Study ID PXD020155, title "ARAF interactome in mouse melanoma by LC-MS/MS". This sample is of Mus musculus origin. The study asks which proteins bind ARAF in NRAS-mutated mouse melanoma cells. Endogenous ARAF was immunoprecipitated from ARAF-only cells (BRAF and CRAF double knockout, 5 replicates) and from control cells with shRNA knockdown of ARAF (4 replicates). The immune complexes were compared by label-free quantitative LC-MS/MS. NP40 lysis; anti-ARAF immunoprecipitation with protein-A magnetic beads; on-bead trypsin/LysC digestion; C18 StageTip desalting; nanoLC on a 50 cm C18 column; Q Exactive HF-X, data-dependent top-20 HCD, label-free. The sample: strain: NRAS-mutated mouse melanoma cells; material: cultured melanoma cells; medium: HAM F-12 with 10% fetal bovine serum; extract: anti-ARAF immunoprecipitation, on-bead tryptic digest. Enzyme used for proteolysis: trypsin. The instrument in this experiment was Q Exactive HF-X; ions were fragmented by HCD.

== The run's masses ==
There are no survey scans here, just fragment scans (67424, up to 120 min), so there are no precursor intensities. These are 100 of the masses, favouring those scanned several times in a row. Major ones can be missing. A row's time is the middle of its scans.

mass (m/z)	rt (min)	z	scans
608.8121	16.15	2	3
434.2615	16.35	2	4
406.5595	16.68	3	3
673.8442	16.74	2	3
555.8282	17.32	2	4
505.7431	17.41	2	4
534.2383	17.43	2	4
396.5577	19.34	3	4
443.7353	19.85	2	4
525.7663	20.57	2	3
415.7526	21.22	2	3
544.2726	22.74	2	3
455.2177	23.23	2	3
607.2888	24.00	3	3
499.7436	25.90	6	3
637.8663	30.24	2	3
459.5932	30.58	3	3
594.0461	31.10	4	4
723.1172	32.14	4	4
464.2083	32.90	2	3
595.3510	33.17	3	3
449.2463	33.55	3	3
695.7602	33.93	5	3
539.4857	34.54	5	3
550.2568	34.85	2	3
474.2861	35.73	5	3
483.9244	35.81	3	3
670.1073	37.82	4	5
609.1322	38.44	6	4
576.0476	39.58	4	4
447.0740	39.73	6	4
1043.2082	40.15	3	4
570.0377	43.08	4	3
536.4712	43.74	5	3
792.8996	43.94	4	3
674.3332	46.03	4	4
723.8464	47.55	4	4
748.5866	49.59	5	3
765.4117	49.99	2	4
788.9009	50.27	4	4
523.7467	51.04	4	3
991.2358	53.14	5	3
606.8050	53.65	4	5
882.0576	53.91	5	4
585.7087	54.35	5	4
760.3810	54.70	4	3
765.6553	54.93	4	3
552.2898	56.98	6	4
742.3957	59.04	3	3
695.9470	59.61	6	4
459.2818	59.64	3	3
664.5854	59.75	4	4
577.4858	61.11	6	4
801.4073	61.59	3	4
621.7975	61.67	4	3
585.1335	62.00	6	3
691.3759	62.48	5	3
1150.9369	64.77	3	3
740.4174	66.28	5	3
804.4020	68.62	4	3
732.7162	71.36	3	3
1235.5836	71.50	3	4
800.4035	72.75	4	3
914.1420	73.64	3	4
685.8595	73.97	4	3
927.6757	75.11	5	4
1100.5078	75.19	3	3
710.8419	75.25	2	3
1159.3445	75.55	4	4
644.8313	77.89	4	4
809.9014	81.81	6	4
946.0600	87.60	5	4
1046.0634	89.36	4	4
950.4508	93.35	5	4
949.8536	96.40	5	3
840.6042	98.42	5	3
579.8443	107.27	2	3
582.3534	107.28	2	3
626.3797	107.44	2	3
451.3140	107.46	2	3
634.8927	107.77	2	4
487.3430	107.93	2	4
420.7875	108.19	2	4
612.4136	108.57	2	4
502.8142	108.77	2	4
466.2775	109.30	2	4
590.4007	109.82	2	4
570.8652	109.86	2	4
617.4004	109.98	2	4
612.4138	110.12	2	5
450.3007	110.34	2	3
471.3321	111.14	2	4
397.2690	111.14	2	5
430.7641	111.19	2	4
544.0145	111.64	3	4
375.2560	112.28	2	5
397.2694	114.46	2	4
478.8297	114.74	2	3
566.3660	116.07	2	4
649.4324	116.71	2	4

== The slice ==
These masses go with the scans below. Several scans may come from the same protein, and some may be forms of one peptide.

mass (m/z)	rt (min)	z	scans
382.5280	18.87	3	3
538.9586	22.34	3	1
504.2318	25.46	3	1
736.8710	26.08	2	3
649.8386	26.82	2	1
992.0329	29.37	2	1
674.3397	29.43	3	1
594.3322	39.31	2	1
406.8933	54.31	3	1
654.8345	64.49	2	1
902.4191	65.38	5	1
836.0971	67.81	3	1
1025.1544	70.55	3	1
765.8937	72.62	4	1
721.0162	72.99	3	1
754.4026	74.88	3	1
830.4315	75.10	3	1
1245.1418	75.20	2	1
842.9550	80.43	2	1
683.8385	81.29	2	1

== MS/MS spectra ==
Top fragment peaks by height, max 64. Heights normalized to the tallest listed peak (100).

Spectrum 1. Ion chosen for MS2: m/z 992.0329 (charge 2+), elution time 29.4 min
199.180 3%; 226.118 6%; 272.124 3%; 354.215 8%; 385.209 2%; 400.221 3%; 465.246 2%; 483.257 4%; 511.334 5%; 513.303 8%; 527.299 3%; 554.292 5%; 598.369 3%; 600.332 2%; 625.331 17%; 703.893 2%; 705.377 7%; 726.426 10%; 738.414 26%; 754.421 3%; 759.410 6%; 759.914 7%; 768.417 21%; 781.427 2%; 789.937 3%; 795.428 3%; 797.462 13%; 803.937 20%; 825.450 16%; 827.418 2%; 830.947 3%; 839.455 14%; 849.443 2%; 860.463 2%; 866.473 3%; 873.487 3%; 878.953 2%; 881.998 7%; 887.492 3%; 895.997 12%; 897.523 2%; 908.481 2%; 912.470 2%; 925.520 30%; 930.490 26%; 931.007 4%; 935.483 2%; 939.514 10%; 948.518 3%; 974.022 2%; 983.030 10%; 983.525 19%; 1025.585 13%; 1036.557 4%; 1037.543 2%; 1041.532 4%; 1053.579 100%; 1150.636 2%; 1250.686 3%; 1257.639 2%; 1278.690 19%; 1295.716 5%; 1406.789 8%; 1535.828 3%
First choice: ILQRSQAQQPQKEAALSS (99%)
Explained peaks: 199.18: a2, 226.12: internal QP, 272.12: internal EAA, 354.22: internal PQK, 385.21: internal EAAL, 400.22: internal KEAA, 483.26: internal PQKE, 511.33: b4, 527.30: b9^2, 554.29: internal PQKEA, 598.37: b5, 625.33: internal PQKEAA, 703.89: b12^2, 705.38: y7, 726.43: b6, 759.41: b13-H2O^2, 759.91: b13-H2O^2 13C, 768.42: b13^2, 795.43: b14-NH3^2, 797.46: b7, 803.94: b14^2, 830.95: b15-NH3^2, 839.46: b15^2, 878.95: y16^2, 887.49: b16-NH3^2, 896.00: b16^2, 897.52: a8, 912.47: y9-H2O, 925.52: b8, 930.49: y9, 931.01: b17-NH3^2, 935.48: y17^2, 939.51: b17^2, 983.03: parent-H2O^2, 983.53: parent-NH3^2, 1025.59: a9, 1036.56: b9-NH3, 1053.58: b9, 1150.64: b10, 1257.64: y12, 1278.69: b11, 1406.79: b12, 1535.83: b13

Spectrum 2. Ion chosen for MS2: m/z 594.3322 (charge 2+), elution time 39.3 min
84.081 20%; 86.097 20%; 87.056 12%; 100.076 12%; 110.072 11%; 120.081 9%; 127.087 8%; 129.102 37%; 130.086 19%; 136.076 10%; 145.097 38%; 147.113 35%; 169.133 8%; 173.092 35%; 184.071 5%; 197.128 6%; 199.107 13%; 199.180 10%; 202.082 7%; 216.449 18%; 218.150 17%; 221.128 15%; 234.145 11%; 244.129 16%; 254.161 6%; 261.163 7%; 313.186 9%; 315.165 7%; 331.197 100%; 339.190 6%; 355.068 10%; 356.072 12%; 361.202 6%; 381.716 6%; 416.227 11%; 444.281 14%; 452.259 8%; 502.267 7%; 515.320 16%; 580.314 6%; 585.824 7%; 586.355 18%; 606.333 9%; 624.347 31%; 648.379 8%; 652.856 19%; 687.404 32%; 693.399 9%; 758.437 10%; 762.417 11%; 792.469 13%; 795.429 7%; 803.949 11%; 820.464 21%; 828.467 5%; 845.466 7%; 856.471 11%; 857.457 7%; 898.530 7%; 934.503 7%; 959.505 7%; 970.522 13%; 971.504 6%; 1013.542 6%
First choice: no confident match
A peptide near this m/z would explain some peaks: ATPRPTPVNSATAALPSK (3+), giving 147.11: y1, 173.09: b2, 234.15: y2, 331.20: y3, 444.28: y4, 515.32: y5, 586.36: y6, 624.35: b6, 687.40: y7, 758.44: y8, 820.46: b8

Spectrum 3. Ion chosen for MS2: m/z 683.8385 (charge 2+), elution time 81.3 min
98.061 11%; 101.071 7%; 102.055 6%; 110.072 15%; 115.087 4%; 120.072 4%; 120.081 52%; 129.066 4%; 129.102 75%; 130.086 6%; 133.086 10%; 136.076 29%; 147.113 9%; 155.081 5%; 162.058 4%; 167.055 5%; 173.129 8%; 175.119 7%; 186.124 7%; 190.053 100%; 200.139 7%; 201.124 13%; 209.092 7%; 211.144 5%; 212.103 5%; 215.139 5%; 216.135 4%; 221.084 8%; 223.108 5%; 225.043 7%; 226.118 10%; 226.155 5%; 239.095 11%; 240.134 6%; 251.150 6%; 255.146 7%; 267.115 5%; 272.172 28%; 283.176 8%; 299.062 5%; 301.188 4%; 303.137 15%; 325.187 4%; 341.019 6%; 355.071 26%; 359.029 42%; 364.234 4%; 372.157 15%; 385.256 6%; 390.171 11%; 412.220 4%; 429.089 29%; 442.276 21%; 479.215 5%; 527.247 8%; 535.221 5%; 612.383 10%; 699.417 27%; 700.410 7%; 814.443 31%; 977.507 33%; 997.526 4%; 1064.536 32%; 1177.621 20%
First choice: (ac)-M(ox)LSYDSGIGLPR (99%)
Explained peaks: 136.08: imm. Y, 162.06: a1, 173.13: internal LS-CO, 175.12: y1, 190.05: b1, 201.12: internal LS, 211.14: internal LP, 255.15: y2-NH3, 272.17: y2, 303.14: b2, 372.16: b3-H2O, 385.26: y3, 390.17: b3, 442.28: y4, 479.22: internal LSYD, 535.22: b4-H2O, 612.38: y6, 699.42: y7, 814.44: y8, 977.51: y9, 1064.54: y10, 1177.62: y11

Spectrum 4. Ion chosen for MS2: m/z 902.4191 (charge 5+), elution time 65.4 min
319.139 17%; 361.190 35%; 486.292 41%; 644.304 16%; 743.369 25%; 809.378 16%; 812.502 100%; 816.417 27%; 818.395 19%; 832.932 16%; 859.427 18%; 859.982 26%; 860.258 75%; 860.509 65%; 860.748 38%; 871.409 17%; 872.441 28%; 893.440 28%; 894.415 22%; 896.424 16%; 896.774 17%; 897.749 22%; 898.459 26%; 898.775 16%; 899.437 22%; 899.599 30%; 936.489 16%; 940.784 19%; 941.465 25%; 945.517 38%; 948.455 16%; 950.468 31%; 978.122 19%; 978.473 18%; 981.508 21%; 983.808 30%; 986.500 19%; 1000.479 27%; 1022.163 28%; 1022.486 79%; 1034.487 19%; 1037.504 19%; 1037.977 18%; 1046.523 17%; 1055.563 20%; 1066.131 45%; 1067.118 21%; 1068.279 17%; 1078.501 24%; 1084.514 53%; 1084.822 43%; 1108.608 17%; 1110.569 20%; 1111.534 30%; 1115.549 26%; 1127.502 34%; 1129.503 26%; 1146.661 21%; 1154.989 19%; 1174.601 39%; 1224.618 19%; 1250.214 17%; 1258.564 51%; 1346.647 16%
First choice: TKMPGEVQEEEWDEEDEVEEEAPKPDHFIQDPAVLREK (90%)
Explained peaks: 361.19: b3, 644.30: b6, 743.37: b7, 812.50: y7, 816.42: y21^3, 832.93: y14^2, 859.43: y22^3, 940.78: y24^3, 945.52: y16^2, 983.81: y25^3, 1000.48: b9, 1022.16: y26^3, 1129.50: b10, 1174.60: y20^2, 1258.56: b11

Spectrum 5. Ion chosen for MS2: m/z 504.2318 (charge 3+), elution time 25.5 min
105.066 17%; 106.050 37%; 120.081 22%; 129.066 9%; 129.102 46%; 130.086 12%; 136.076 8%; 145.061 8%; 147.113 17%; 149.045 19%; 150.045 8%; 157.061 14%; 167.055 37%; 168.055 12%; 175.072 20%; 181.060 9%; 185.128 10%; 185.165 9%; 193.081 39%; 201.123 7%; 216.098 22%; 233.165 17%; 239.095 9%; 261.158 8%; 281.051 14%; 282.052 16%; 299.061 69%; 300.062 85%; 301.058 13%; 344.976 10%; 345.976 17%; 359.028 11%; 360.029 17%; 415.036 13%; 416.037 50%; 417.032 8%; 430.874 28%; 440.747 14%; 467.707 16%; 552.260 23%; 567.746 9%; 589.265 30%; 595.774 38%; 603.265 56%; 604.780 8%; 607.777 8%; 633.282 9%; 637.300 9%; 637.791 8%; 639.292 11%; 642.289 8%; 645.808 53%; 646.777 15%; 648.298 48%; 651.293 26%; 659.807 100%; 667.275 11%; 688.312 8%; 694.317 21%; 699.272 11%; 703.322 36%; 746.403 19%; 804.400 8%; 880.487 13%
First choice: SQAQQPQKEAALSS + a calcium ion in place of two protons (+37.947 Da) (site open) (40%) / something unlisted (60%)
Explained peaks: 106.05: y1, 175.07: y2-H2O, 193.08: y2, 216.10: b2, 567.75: b10^2, 603.27: b11^2, 639.29: y12-H2O^2, 648.30: y12^2, 651.29: b12-NH3^2, 659.81: b12^2, 694.32: b13-H2O^2, 703.32: b13^2

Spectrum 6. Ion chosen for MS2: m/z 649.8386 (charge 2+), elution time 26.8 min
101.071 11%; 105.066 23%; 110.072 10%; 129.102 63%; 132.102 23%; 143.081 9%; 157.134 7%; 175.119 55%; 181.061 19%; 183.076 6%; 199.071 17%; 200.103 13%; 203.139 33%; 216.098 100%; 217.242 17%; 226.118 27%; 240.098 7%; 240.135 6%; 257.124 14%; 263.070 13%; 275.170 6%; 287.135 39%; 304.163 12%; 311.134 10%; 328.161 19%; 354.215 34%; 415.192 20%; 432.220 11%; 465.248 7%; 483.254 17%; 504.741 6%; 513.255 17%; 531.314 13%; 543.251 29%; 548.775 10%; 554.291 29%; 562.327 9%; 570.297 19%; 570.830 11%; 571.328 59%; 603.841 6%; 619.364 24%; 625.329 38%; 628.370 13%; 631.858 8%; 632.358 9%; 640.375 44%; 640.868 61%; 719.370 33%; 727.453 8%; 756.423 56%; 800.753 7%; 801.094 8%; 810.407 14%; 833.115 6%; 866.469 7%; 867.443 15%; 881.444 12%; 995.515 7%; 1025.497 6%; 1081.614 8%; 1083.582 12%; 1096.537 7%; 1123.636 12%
First choice: SQAQQPQKEAAL (99%)
Explained peaks: 101.07: imm. Q, 132.10: y1, 199.07: b2-NH3, 203.14: y2, 216.10: b2, 287.14: b3, 328.16: internal QAQ, 354.22: internal PQK, 415.19: b4, 483.25: internal PQKE, 504.74: b9-NH3^2, 513.26: b9^2, 531.31: y5, 543.25: b5, 548.78: b10^2, 554.29: internal PQKEA, 625.33: internal PQKEAA, 756.42: y7, 866.47: y8-H2O, 995.52: y9-NH3, 1025.50: b9, 1083.58: y10, 1096.54: b10

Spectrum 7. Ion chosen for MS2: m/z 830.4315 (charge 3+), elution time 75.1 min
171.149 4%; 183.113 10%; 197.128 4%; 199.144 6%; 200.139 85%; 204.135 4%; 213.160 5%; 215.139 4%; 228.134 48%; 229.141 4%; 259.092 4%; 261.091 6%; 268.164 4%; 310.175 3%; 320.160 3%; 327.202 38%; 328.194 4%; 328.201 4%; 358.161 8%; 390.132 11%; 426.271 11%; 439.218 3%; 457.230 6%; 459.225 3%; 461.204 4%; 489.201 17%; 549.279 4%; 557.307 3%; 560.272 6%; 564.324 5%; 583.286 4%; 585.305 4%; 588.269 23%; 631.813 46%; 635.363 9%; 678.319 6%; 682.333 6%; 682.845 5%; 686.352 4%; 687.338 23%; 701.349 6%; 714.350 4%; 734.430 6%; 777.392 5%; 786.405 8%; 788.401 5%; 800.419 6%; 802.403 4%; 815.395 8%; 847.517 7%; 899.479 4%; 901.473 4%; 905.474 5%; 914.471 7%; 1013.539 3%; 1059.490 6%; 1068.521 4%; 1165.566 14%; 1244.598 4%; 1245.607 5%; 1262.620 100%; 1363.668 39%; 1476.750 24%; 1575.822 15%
First choice: NIVVMEEVVITPPYQVENCKGK (99%)
Explained peaks: 171.15: internal VV-CO, 197.13: internal IT-H2O, 199.14: internal VV, 200.14: a2, 204.14: y2, 213.16: internal IV, 215.14: internal IT, 228.13: b2, 259.09: internal EE, 261.09: internal ME, 310.18: b3-NH3, 327.20: b3, 358.16: internal EEV, 390.13: internal MEE, 426.27: b4, 457.23: internal EEVV, 459.23: internal VVME, 489.20: internal VMEE, 549.28: y5, 557.31: b5, 583.29: y10^2, 585.31: internal PPYQV, 631.81: y11^2, 678.32: y6, 682.33: y12^2, 686.35: b6, 714.35: internal PPYQVE, 777.39: y7, 815.40: b7, 914.47: b8, 1013.54: b9, 1068.52: y9, 1165.57: y10, 1244.60: y11-H2O, 1245.61: y11-H2O 13C, 1262.62: y11, 1363.67: y12, 1476.75: y13, 1575.82: y14

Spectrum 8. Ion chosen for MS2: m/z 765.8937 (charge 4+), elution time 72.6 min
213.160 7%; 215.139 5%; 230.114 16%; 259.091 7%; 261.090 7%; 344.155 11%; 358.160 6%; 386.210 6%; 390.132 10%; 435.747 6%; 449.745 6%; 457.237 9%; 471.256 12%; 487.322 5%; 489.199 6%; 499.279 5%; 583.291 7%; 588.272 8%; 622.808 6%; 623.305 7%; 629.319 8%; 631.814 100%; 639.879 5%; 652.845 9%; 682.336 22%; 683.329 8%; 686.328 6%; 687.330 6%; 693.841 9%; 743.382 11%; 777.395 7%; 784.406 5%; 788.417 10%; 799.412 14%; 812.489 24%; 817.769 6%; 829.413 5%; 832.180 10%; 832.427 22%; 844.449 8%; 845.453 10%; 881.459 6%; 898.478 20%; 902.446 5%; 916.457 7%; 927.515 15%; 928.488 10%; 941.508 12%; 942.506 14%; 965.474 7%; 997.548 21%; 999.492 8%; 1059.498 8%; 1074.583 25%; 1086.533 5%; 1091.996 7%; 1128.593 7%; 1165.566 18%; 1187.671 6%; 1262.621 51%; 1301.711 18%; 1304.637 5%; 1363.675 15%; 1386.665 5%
Relative to scan 7, this peptide measures about 571.27 Da heavier. Shared peaks include scan 7's y7, y10, y10^2, y11, y11^2, y12 and y12^2. Shifted by that mass: that scan's b2 to 799.41 (b6 here), b3 to 898.48 (b7 here), b4 to 997.55 (b8 here), b5 to 1128.59 (b9 here), b7 to 1386.67 (b11 here).
First choice: WQEKNIVVMEEVVITPPYQVENCKGK (90%)
Explained peaks: 213.16: internal IV, 215.14: internal IT, 259.09: internal EE, 261.09: internal ME, 358.16: internal EEV, 390.13: internal MEE, 449.75: b7^2, 489.20: internal VMEE, 499.28: b8^2, 583.29: y10^2, 622.81: y11-H2O^2, 623.31: y11-NH3^2, 629.32: b10^2, 631.81: y11^2, 682.34: y12^2, 686.33: b5, 693.84: b11^2, 743.38: b12^2, 777.40: y7, 784.41: b13-NH3^2, 788.42: y14^2, 799.41: b6, 881.46: b7-NH3, 898.48: b7, 997.55: b8, 1128.59: b9, 1165.57: y10, 1262.62: y11, 1363.68: y12, 1386.67: b11

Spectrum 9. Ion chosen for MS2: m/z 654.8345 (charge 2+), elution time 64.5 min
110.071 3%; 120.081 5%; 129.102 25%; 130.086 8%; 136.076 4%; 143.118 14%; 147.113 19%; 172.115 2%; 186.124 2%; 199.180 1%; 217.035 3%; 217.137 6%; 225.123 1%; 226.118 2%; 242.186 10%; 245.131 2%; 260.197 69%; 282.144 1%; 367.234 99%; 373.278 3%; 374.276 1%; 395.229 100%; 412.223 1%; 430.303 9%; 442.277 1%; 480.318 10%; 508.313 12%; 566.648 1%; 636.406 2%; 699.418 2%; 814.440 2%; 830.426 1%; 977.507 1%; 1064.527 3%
Against scan 3, the neutral mass is about 58.01 Da lighter. The peaks in common include scan 3's y4, y7, y8, y9 and y10. Moved by the same mass: that scan's b2 to 245.13.
First choice: MLSYDSGIGLPR (90%)
Explained peaks: 136.08: imm. Y, 217.14: a2, 245.13: b2, 442.28: y4, 699.42: y7, 814.44: y8, 977.51: y9, 1064.53: y10

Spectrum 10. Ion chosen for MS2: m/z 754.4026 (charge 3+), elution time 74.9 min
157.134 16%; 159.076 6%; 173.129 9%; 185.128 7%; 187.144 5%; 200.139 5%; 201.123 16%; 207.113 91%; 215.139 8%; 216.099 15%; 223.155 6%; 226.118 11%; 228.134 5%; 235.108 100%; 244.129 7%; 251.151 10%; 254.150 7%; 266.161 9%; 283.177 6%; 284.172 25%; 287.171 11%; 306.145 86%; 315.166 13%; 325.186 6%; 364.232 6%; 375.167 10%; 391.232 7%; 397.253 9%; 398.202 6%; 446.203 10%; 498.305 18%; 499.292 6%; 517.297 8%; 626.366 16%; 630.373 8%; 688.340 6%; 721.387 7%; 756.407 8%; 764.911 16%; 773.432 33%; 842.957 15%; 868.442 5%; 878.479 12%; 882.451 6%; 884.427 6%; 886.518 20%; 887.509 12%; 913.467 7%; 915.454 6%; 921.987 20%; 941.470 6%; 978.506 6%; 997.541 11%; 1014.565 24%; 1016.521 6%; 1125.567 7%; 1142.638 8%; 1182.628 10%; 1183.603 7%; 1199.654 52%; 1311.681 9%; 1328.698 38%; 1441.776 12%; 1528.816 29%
First choice: AYAISAGVSLEGQQLFQTIHK (99%)
Explained peaks: 157.13: internal AI-CO, 159.08: internal SA, 173.13: internal IS-CO, 185.13: internal AI, 187.14: internal TI-CO, 201.12: internal IS, 207.11: a2, 215.14: internal TI, 216.10: internal SAG, 223.16: internal IH-CO, 226.12: internal GVS-H2O, 228.13: internal AGV, 235.11: b2, 244.13: internal GVS, 251.15: internal IH, 266.16: y2-H2O, 284.17: y2, 306.15: b3, 315.17: internal SAGV, 397.25: y3, 498.31: y4, 626.37: y5, 721.39: y12^2, 756.41: y6-NH3, 764.91: y13^2, 773.43: y6, 842.96: y15^2, 878.48: y16^2, 886.52: y7, 913.47: y17-NH3^2, 921.99: y17^2, 997.54: y8-NH3, 1014.57: y8, 1142.64: y9, 1182.63: y10-NH3, 1199.65: y10, 1311.68: y11-NH3, 1328.70: y11, 1441.78: y12, 1528.82: y13

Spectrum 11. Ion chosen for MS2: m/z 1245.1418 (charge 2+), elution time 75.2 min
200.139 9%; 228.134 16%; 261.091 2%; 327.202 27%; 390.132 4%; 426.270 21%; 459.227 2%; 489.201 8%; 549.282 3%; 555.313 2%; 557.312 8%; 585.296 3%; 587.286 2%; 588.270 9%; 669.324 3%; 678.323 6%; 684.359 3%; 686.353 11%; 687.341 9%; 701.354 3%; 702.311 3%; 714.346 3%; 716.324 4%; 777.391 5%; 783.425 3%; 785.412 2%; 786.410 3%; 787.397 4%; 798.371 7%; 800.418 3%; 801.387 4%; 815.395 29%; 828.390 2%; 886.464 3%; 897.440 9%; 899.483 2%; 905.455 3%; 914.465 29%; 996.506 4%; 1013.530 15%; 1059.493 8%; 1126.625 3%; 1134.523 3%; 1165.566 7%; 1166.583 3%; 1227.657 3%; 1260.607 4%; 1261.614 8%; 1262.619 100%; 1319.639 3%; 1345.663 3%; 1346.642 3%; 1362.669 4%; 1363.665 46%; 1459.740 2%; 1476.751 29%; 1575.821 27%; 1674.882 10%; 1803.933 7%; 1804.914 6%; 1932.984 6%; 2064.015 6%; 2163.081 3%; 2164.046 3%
Same neutral mass as scan 7, in a different charge state and at about the same time. Shared peaks include scan 7's y5, y6, y7, y10, y11, y12, y13 and y14.
First choice: NIVVMEEVVITPPYQVENCKGK (99%)
Explained peaks: 200.14: a2, 228.13: b2, 261.09: internal ME, 327.20: b3, 390.13: internal MEE, 426.27: b4, 459.23: internal VVME, 489.20: internal VMEE, 549.28: y5, 557.31: b5, 669.32: b6-NH3, 678.32: y6, 686.35: b6, 714.35: internal PPYQVE, 777.39: y7, 787.40: a7, 798.37: b7-NH3, 815.40: b7, 886.46: a8, 897.44: b8-NH3, 905.46: y8, 914.47: b8, 996.51: b9-NH3, 1013.53: b9, 1126.63: b10, 1165.57: y10, 1227.66: b11, 1262.62: y11, 1345.66: y12-H2O, 1346.64: y12-NH3, 1363.67: y12, 1476.75: y13, 1575.82: y14, 1674.88: y15, 1803.93: y16, 1932.98: y17, 2064.02: y18, 2163.08: y19

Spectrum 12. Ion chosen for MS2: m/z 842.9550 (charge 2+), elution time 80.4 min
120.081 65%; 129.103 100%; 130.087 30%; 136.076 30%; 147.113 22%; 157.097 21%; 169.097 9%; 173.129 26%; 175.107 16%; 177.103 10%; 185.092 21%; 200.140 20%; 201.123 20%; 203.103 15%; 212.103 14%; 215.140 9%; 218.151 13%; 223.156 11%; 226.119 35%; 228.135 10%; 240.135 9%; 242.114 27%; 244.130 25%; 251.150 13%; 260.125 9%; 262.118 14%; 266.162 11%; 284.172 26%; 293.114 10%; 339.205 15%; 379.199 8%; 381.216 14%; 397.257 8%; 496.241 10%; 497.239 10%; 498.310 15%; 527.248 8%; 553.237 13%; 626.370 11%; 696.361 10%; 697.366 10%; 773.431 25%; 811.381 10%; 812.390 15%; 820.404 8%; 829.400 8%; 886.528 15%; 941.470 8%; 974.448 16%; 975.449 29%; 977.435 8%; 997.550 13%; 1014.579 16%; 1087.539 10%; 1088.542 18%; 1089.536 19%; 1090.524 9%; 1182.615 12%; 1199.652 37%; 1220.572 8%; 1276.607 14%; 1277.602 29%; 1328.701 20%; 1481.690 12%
Compared with scan 10, this peptide measures about 576.29 Da lighter. Shared peaks include scan 10's y3, y4, y5, y6, y7, y8, y10 and y11.
First choice: GVSLEGQQLFQTIHK (99%)
Explained peaks: 120.08: imm. F, 129.10: a2, 130.09: y1-NH3, 147.11: y1, 157.10: b2, 173.13: internal SL-CO, 201.12: internal SL, 215.14: internal TI, 223.16: internal IH-CO, 226.12: b3-H2O, 244.13: b3, 251.15: internal IH, 266.16: y2-H2O, 284.17: y2, 339.21: b4-H2O, 397.26: y3, 498.31: y4, 626.37: y5, 773.43: y6, 886.53: y7, 997.55: y8-NH3, 1014.58: y8, 1182.62: y10-NH3, 1199.65: y10, 1328.70: y11

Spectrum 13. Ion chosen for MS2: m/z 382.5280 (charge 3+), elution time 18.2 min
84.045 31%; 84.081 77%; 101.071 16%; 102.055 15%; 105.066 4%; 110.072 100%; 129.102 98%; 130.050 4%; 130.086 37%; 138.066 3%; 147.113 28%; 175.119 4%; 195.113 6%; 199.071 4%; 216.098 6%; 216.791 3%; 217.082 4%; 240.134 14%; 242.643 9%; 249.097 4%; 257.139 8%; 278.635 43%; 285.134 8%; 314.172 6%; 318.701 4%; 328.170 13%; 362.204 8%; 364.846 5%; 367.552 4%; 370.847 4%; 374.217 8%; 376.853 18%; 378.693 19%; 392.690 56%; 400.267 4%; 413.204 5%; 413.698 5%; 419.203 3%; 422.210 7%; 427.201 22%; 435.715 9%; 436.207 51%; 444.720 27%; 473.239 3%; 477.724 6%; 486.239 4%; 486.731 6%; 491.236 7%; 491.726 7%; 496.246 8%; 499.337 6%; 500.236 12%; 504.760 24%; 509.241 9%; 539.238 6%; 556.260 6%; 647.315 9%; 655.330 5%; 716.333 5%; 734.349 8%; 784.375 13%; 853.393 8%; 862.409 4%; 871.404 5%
First choice: HFRDVESQK (99%)
Explained peaks: 84.05: imm. E-H2O, 84.08: imm. K-NH3, 101.07: imm. Q, 102.06: imm. E, 110.07: imm. H, 129.10: y1-H2O, 130.09: y1-NH3, 147.11: y1, 199.07: internal ES-H2O, 216.10: internal SQ, 217.08: internal ES, 257.14: a2, 278.64: b4^2, 285.13: b2, 328.17: b5^2, 362.20: y3, 376.85: parent-NH3^3, 392.69: b6^2, 419.20: internal FRD, 427.20: b7-H2O^2, 436.21: b7^2, 473.24: y4-H2O, 491.24: b8-H2O^2, 491.73: b8-NH3^2, 496.25: y8-NH3^2, 500.24: b8^2, 504.76: y8^2, 539.24: b4-NH3, 556.26: b4, 655.33: b5, 784.38: b6, 853.39: b7-H2O, 871.40: b7

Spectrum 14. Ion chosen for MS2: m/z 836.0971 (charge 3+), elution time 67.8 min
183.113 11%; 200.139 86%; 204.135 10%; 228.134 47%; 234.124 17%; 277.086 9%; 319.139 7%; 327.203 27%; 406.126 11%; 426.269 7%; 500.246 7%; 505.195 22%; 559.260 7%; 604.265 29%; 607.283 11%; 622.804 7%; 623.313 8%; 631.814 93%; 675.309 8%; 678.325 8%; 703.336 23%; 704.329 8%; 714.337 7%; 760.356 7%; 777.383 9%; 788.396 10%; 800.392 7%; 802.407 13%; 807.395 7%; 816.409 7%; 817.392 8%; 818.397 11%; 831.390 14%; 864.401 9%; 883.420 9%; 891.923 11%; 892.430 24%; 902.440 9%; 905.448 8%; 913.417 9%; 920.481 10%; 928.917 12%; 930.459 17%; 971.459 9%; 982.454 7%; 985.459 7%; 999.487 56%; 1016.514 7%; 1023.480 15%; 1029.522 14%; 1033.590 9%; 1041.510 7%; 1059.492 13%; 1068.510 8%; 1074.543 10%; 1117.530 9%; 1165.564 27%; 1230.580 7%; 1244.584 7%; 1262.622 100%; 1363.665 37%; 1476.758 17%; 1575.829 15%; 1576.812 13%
First choice: NIVVM(ox)EEVVITPPYQVENCKGK selected as M+1 (99%)
Explained peaks: 200.14: a2, 204.14: y2, 228.13: b2, 277.09: internal M(ox)E, 327.20: b3, 406.13: internal M(ox)EE, 426.27: b4, 505.20: internal VM(ox)EE, 622.80: y11-H2O^2, 631.81: y11^2, 678.33: y6, 760.36: y7-NH3, 777.38: y7, 831.39: b7, 905.45: y8, 913.42: b8-NH3, 930.46: b8, 1029.52: b9, 1068.51: y9, 1165.56: y10, 1262.62: y11, 1363.67: y12, 1476.76: y13, 1575.83: y14

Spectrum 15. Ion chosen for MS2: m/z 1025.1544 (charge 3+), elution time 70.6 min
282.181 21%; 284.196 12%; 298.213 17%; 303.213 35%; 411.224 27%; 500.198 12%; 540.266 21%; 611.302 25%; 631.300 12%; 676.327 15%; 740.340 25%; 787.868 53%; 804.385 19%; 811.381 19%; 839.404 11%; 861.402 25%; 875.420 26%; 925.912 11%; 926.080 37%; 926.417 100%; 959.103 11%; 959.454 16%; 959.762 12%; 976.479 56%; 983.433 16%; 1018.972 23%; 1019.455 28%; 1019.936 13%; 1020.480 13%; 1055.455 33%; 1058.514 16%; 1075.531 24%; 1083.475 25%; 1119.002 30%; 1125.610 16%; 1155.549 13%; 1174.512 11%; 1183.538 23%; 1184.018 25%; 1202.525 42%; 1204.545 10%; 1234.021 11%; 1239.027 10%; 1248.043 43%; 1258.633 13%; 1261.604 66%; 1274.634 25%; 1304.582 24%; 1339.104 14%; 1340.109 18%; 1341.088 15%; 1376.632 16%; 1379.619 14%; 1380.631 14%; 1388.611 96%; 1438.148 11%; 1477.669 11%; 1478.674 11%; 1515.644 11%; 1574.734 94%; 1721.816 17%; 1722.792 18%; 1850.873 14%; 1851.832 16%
First choice: VVVPAIEEAEADEFPTDGEVTAQEEDRK (99%)
Explained peaks: 282.18: internal PAI, 298.21: b3, 303.21: y2, 411.22: internal PAIE, 500.20: internal PTDGE, 540.27: internal PAIEE, 611.30: internal PAIEEA, 631.30: y11^2, 676.33: y5, 787.87: y14^2, 804.39: y6, 861.40: y15^2, 875.42: y7, 925.91: y16^2, 959.10: y26^3, 959.45: y8-NH3, 976.48: y8, 983.43: y17^2, 1018.97: y18^2, 1058.51: y9-NH3, 1075.53: y9, 1083.48: y19^2, 1119.00: y20^2, 1174.51: y21-H2O^2, 1183.54: y21^2, 1239.03: y22-H2O^2, 1248.04: y22^2, 1261.60: y11, 1304.58: y23^2, 1340.11: y24^2, 1376.63: y12, 1379.62: y25-H2O^2, 1388.61: y25^2, 1438.15: y26^2, 1477.67: y13, 1478.67: y27-H2O^2, 1574.73: y14, 1721.82: y15, 1850.87: y16, 1851.83: b18-H2O

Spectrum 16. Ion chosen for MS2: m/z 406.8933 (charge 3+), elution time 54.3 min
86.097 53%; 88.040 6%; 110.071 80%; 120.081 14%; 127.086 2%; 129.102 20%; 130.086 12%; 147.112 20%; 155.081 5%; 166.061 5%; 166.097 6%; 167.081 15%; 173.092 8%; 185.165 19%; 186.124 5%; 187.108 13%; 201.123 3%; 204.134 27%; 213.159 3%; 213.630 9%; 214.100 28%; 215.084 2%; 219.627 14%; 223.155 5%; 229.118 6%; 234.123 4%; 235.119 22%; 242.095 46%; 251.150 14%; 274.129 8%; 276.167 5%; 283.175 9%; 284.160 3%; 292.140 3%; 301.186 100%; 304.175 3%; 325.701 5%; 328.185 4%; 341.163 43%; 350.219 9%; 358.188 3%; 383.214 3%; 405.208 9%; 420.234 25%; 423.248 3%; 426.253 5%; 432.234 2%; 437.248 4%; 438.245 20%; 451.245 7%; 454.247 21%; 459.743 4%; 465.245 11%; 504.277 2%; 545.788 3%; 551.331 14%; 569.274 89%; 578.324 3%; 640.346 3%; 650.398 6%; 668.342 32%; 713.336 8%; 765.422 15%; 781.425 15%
First choice: unknown

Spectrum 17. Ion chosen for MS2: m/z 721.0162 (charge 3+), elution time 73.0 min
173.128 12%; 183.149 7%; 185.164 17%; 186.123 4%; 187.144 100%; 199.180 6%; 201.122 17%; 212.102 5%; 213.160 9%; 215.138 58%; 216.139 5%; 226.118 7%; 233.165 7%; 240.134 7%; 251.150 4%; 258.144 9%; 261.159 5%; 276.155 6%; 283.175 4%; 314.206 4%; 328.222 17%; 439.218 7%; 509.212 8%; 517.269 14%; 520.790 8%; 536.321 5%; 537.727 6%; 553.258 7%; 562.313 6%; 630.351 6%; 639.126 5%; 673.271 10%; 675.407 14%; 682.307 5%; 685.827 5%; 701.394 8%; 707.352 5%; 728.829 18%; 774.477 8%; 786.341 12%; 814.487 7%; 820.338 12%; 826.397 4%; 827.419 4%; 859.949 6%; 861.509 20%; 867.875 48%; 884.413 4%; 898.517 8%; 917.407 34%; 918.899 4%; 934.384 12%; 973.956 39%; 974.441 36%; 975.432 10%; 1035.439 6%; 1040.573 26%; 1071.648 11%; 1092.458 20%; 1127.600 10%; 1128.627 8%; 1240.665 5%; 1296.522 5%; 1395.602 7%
First choice: TLLVYDMNLREMENYEK (99%)
Explained peaks: 185.16: internal LV-CO, 187.14: a2, 213.16: internal LV, 215.14: b2, 216.14: b2 13C, 258.14: y2-H2O, 276.16: y2, 328.22: b3, 439.22: y3, 553.26: y4, 682.31: y5, 728.83: y11^2, 786.34: y12^2, 867.88: y13^2, 917.41: y14^2, 973.96: y15^2

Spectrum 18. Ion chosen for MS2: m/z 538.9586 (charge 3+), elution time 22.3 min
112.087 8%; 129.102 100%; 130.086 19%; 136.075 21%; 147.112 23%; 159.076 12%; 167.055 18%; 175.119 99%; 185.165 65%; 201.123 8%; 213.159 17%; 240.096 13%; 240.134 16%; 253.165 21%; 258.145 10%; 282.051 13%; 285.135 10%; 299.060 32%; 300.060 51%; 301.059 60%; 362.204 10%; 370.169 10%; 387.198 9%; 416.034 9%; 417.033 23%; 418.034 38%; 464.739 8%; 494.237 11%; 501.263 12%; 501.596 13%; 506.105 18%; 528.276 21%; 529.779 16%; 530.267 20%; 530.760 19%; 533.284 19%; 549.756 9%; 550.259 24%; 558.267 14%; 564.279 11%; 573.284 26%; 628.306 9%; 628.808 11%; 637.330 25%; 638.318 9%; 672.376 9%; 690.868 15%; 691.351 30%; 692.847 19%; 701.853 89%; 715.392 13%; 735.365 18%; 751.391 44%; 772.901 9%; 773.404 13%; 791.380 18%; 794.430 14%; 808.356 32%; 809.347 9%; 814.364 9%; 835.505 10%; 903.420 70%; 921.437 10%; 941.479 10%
First choice: IVEKHFRDVESQK (99%)
Explained peaks: 112.09: imm. R-NH3, 129.10: y1-H2O, 130.09: y1-NH3, 147.11: y1, 185.17: a2, 213.16: b2, 258.15: y2-NH3, 362.20: y3, 501.26: y12^3, 501.60: y12^3 13C, 533.28: parent-NH3^3, 564.28: y9-H2O^2, 573.28: y9^2, 637.33: y10^2, 692.85: y11-H2O^2, 701.85: y11^2, 751.39: y12^2

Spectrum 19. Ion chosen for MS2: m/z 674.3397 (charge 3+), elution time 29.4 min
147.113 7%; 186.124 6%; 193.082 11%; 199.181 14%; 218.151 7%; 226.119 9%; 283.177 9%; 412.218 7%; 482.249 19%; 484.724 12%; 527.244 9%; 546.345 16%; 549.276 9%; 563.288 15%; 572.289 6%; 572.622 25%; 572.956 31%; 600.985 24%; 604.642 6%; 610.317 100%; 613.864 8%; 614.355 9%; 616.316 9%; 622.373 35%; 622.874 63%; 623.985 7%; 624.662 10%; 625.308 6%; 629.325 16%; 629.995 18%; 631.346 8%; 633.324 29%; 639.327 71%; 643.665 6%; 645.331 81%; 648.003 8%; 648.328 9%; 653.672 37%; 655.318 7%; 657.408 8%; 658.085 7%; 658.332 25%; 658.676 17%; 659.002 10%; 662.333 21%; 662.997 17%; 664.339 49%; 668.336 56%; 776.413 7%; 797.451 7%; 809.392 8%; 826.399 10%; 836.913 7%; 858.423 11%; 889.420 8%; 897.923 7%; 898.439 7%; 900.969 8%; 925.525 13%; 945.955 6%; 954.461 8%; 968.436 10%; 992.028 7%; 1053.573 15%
First choice: ILQRSQAQQPQKEAALSS + a calcium ion in place of two protons (+37.947 Da) (site open) (40%) / something unlisted (60%)
Explained peaks: 193.08: y2, 199.18: a2, 484.72: y9^2, 631.35: b11-NH3^2, 668.34: parent-H2O^3, 797.45: b7, 858.42: b15^2, 889.42: y16-NH3^2, 897.92: y16^2, 925.53: b8, 945.96: y17-NH3^2, 954.46: y17^2, 968.44: y9, 1053.57: b9

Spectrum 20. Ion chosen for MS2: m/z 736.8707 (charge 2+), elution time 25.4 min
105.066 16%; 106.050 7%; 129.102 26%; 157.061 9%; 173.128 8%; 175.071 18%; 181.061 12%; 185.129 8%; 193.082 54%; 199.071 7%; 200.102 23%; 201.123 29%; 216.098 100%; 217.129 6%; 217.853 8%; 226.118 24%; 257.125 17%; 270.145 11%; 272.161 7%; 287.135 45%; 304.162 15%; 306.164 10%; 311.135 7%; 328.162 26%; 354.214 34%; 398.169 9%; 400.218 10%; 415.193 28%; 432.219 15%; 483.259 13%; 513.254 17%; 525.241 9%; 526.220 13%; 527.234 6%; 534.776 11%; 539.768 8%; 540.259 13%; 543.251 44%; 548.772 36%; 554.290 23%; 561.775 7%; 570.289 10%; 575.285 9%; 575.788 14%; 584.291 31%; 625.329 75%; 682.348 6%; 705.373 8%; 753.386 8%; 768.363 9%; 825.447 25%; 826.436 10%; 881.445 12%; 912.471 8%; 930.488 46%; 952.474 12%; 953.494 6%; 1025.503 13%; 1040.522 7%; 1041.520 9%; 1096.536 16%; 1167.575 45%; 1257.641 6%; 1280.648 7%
Relative to scan 6, the neutral mass is about 174.06 Da heavier. Shared peaks include that scan's b2, b3, b4, b5, b9, b9^2, b10 and b10^2. Shifted by that mass: that scan's y1 to 306.16 (y3 here), y5 to 705.37 (y7 here), y7 to 930.49 (y9 here), y10 to 1257.64 (y12 here).
First choice: SQAQQPQKEAALSS (99%)
Explained peaks: 106.05: y1, 173.13: internal LS-CO, 175.07: y2-H2O, 185.13: internal AL, 193.08: y2, 199.07: b2-NH3, 200.10: internal QA, 201.12: internal LS, 216.10: b2, 226.12: internal QP, 257.13: internal QQ, 272.16: internal ALS, 287.14: b3, 306.16: y3, 328.16: internal QAQ, 354.21: internal PQK, 398.17: b4-NH3, 400.22: internal KEAA, 415.19: b4, 483.26: internal PQKE, 513.25: b9^2, 525.24: b5-H2O, 526.22: b5-NH3, 539.77: b10-H2O^2, 540.26: b10-NH3^2, 543.25: b5, 548.77: b10^2, 554.29: internal PQKEA, 575.29: b11-H2O^2, 584.29: b11^2, 625.33: internal PQKEAA, 705.37: y7, 768.36: b7, 912.47: y9-H2O, 930.49: y9, 1025.50: b9, 1041.52: y10-NH3, 1096.54: b10, 1167.58: b11, 1257.64: y12, 1280.65: b12

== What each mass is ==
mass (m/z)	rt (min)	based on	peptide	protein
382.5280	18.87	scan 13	HFRDVESQK	Lsm12
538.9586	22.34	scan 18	IVEKHFRDVESQK	Lsm12
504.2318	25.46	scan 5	SQAQQPQKEAALSS and a calcium ion in place of two protons (+37.947 Da), position not fixed by the fragments (only a guess)	Lsm12, if the peptide is right
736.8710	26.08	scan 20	SQAQQPQKEAALSS	Lsm12
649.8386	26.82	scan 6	SQAQQPQKEAAL	Lsm12
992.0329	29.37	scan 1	ILQRSQAQQPQKEAALSS	Lsm12
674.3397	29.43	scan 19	ILQRSQAQQPQKEAALSS with a calcium ion in place of two protons (+37.947 Da) (unlocalised) (only a guess)	Lsm12, if the peptide is right
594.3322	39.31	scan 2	unknown	-
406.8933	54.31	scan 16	unknown	-
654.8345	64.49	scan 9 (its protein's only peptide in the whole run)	MLSYDSGIGLPR	Atxn2l (rests on one peptide)
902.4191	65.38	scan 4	TKMPGEVQEEEWDEEDEVEEEAPKPDHFIQDPAVLREK	Ascc2
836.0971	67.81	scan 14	NIVVM(ox)EEVVITPPYQVENCKGK selected as M+1	Lsm12
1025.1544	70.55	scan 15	VVVPAIEEAEADEFPTDGEVTAQEEDRK	Pes1
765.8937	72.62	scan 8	WQEKNIVVMEEVVITPPYQVENCKGK	Lsm12
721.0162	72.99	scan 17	TLLVYDMNLREMENYEK	Thoc7
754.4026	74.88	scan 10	AYAISAGVSLEGQQLFQTIHK	Lsm12
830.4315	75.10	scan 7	NIVVMEEVVITPPYQVENCKGK	Lsm12
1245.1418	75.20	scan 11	NIVVMEEVVITPPYQVENCKGK	Lsm12
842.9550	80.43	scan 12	GVSLEGQQLFQTIHK	Lsm12
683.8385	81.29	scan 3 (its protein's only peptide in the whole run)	(ac)-M(ox)LSYDSGIGLPR	Atxn2l (rests on one peptide)

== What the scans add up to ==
- Scans 1, 6, 7, 8, 10, 11, 12, 13, 14, 18 and 20: 9 peptides of Protein LSM12 (Lsm12, Q9D0R8). These scans cover residues 102-122, 129-154 and 165-195 of its 195 residues. Scans 5 and 19 may belong here too.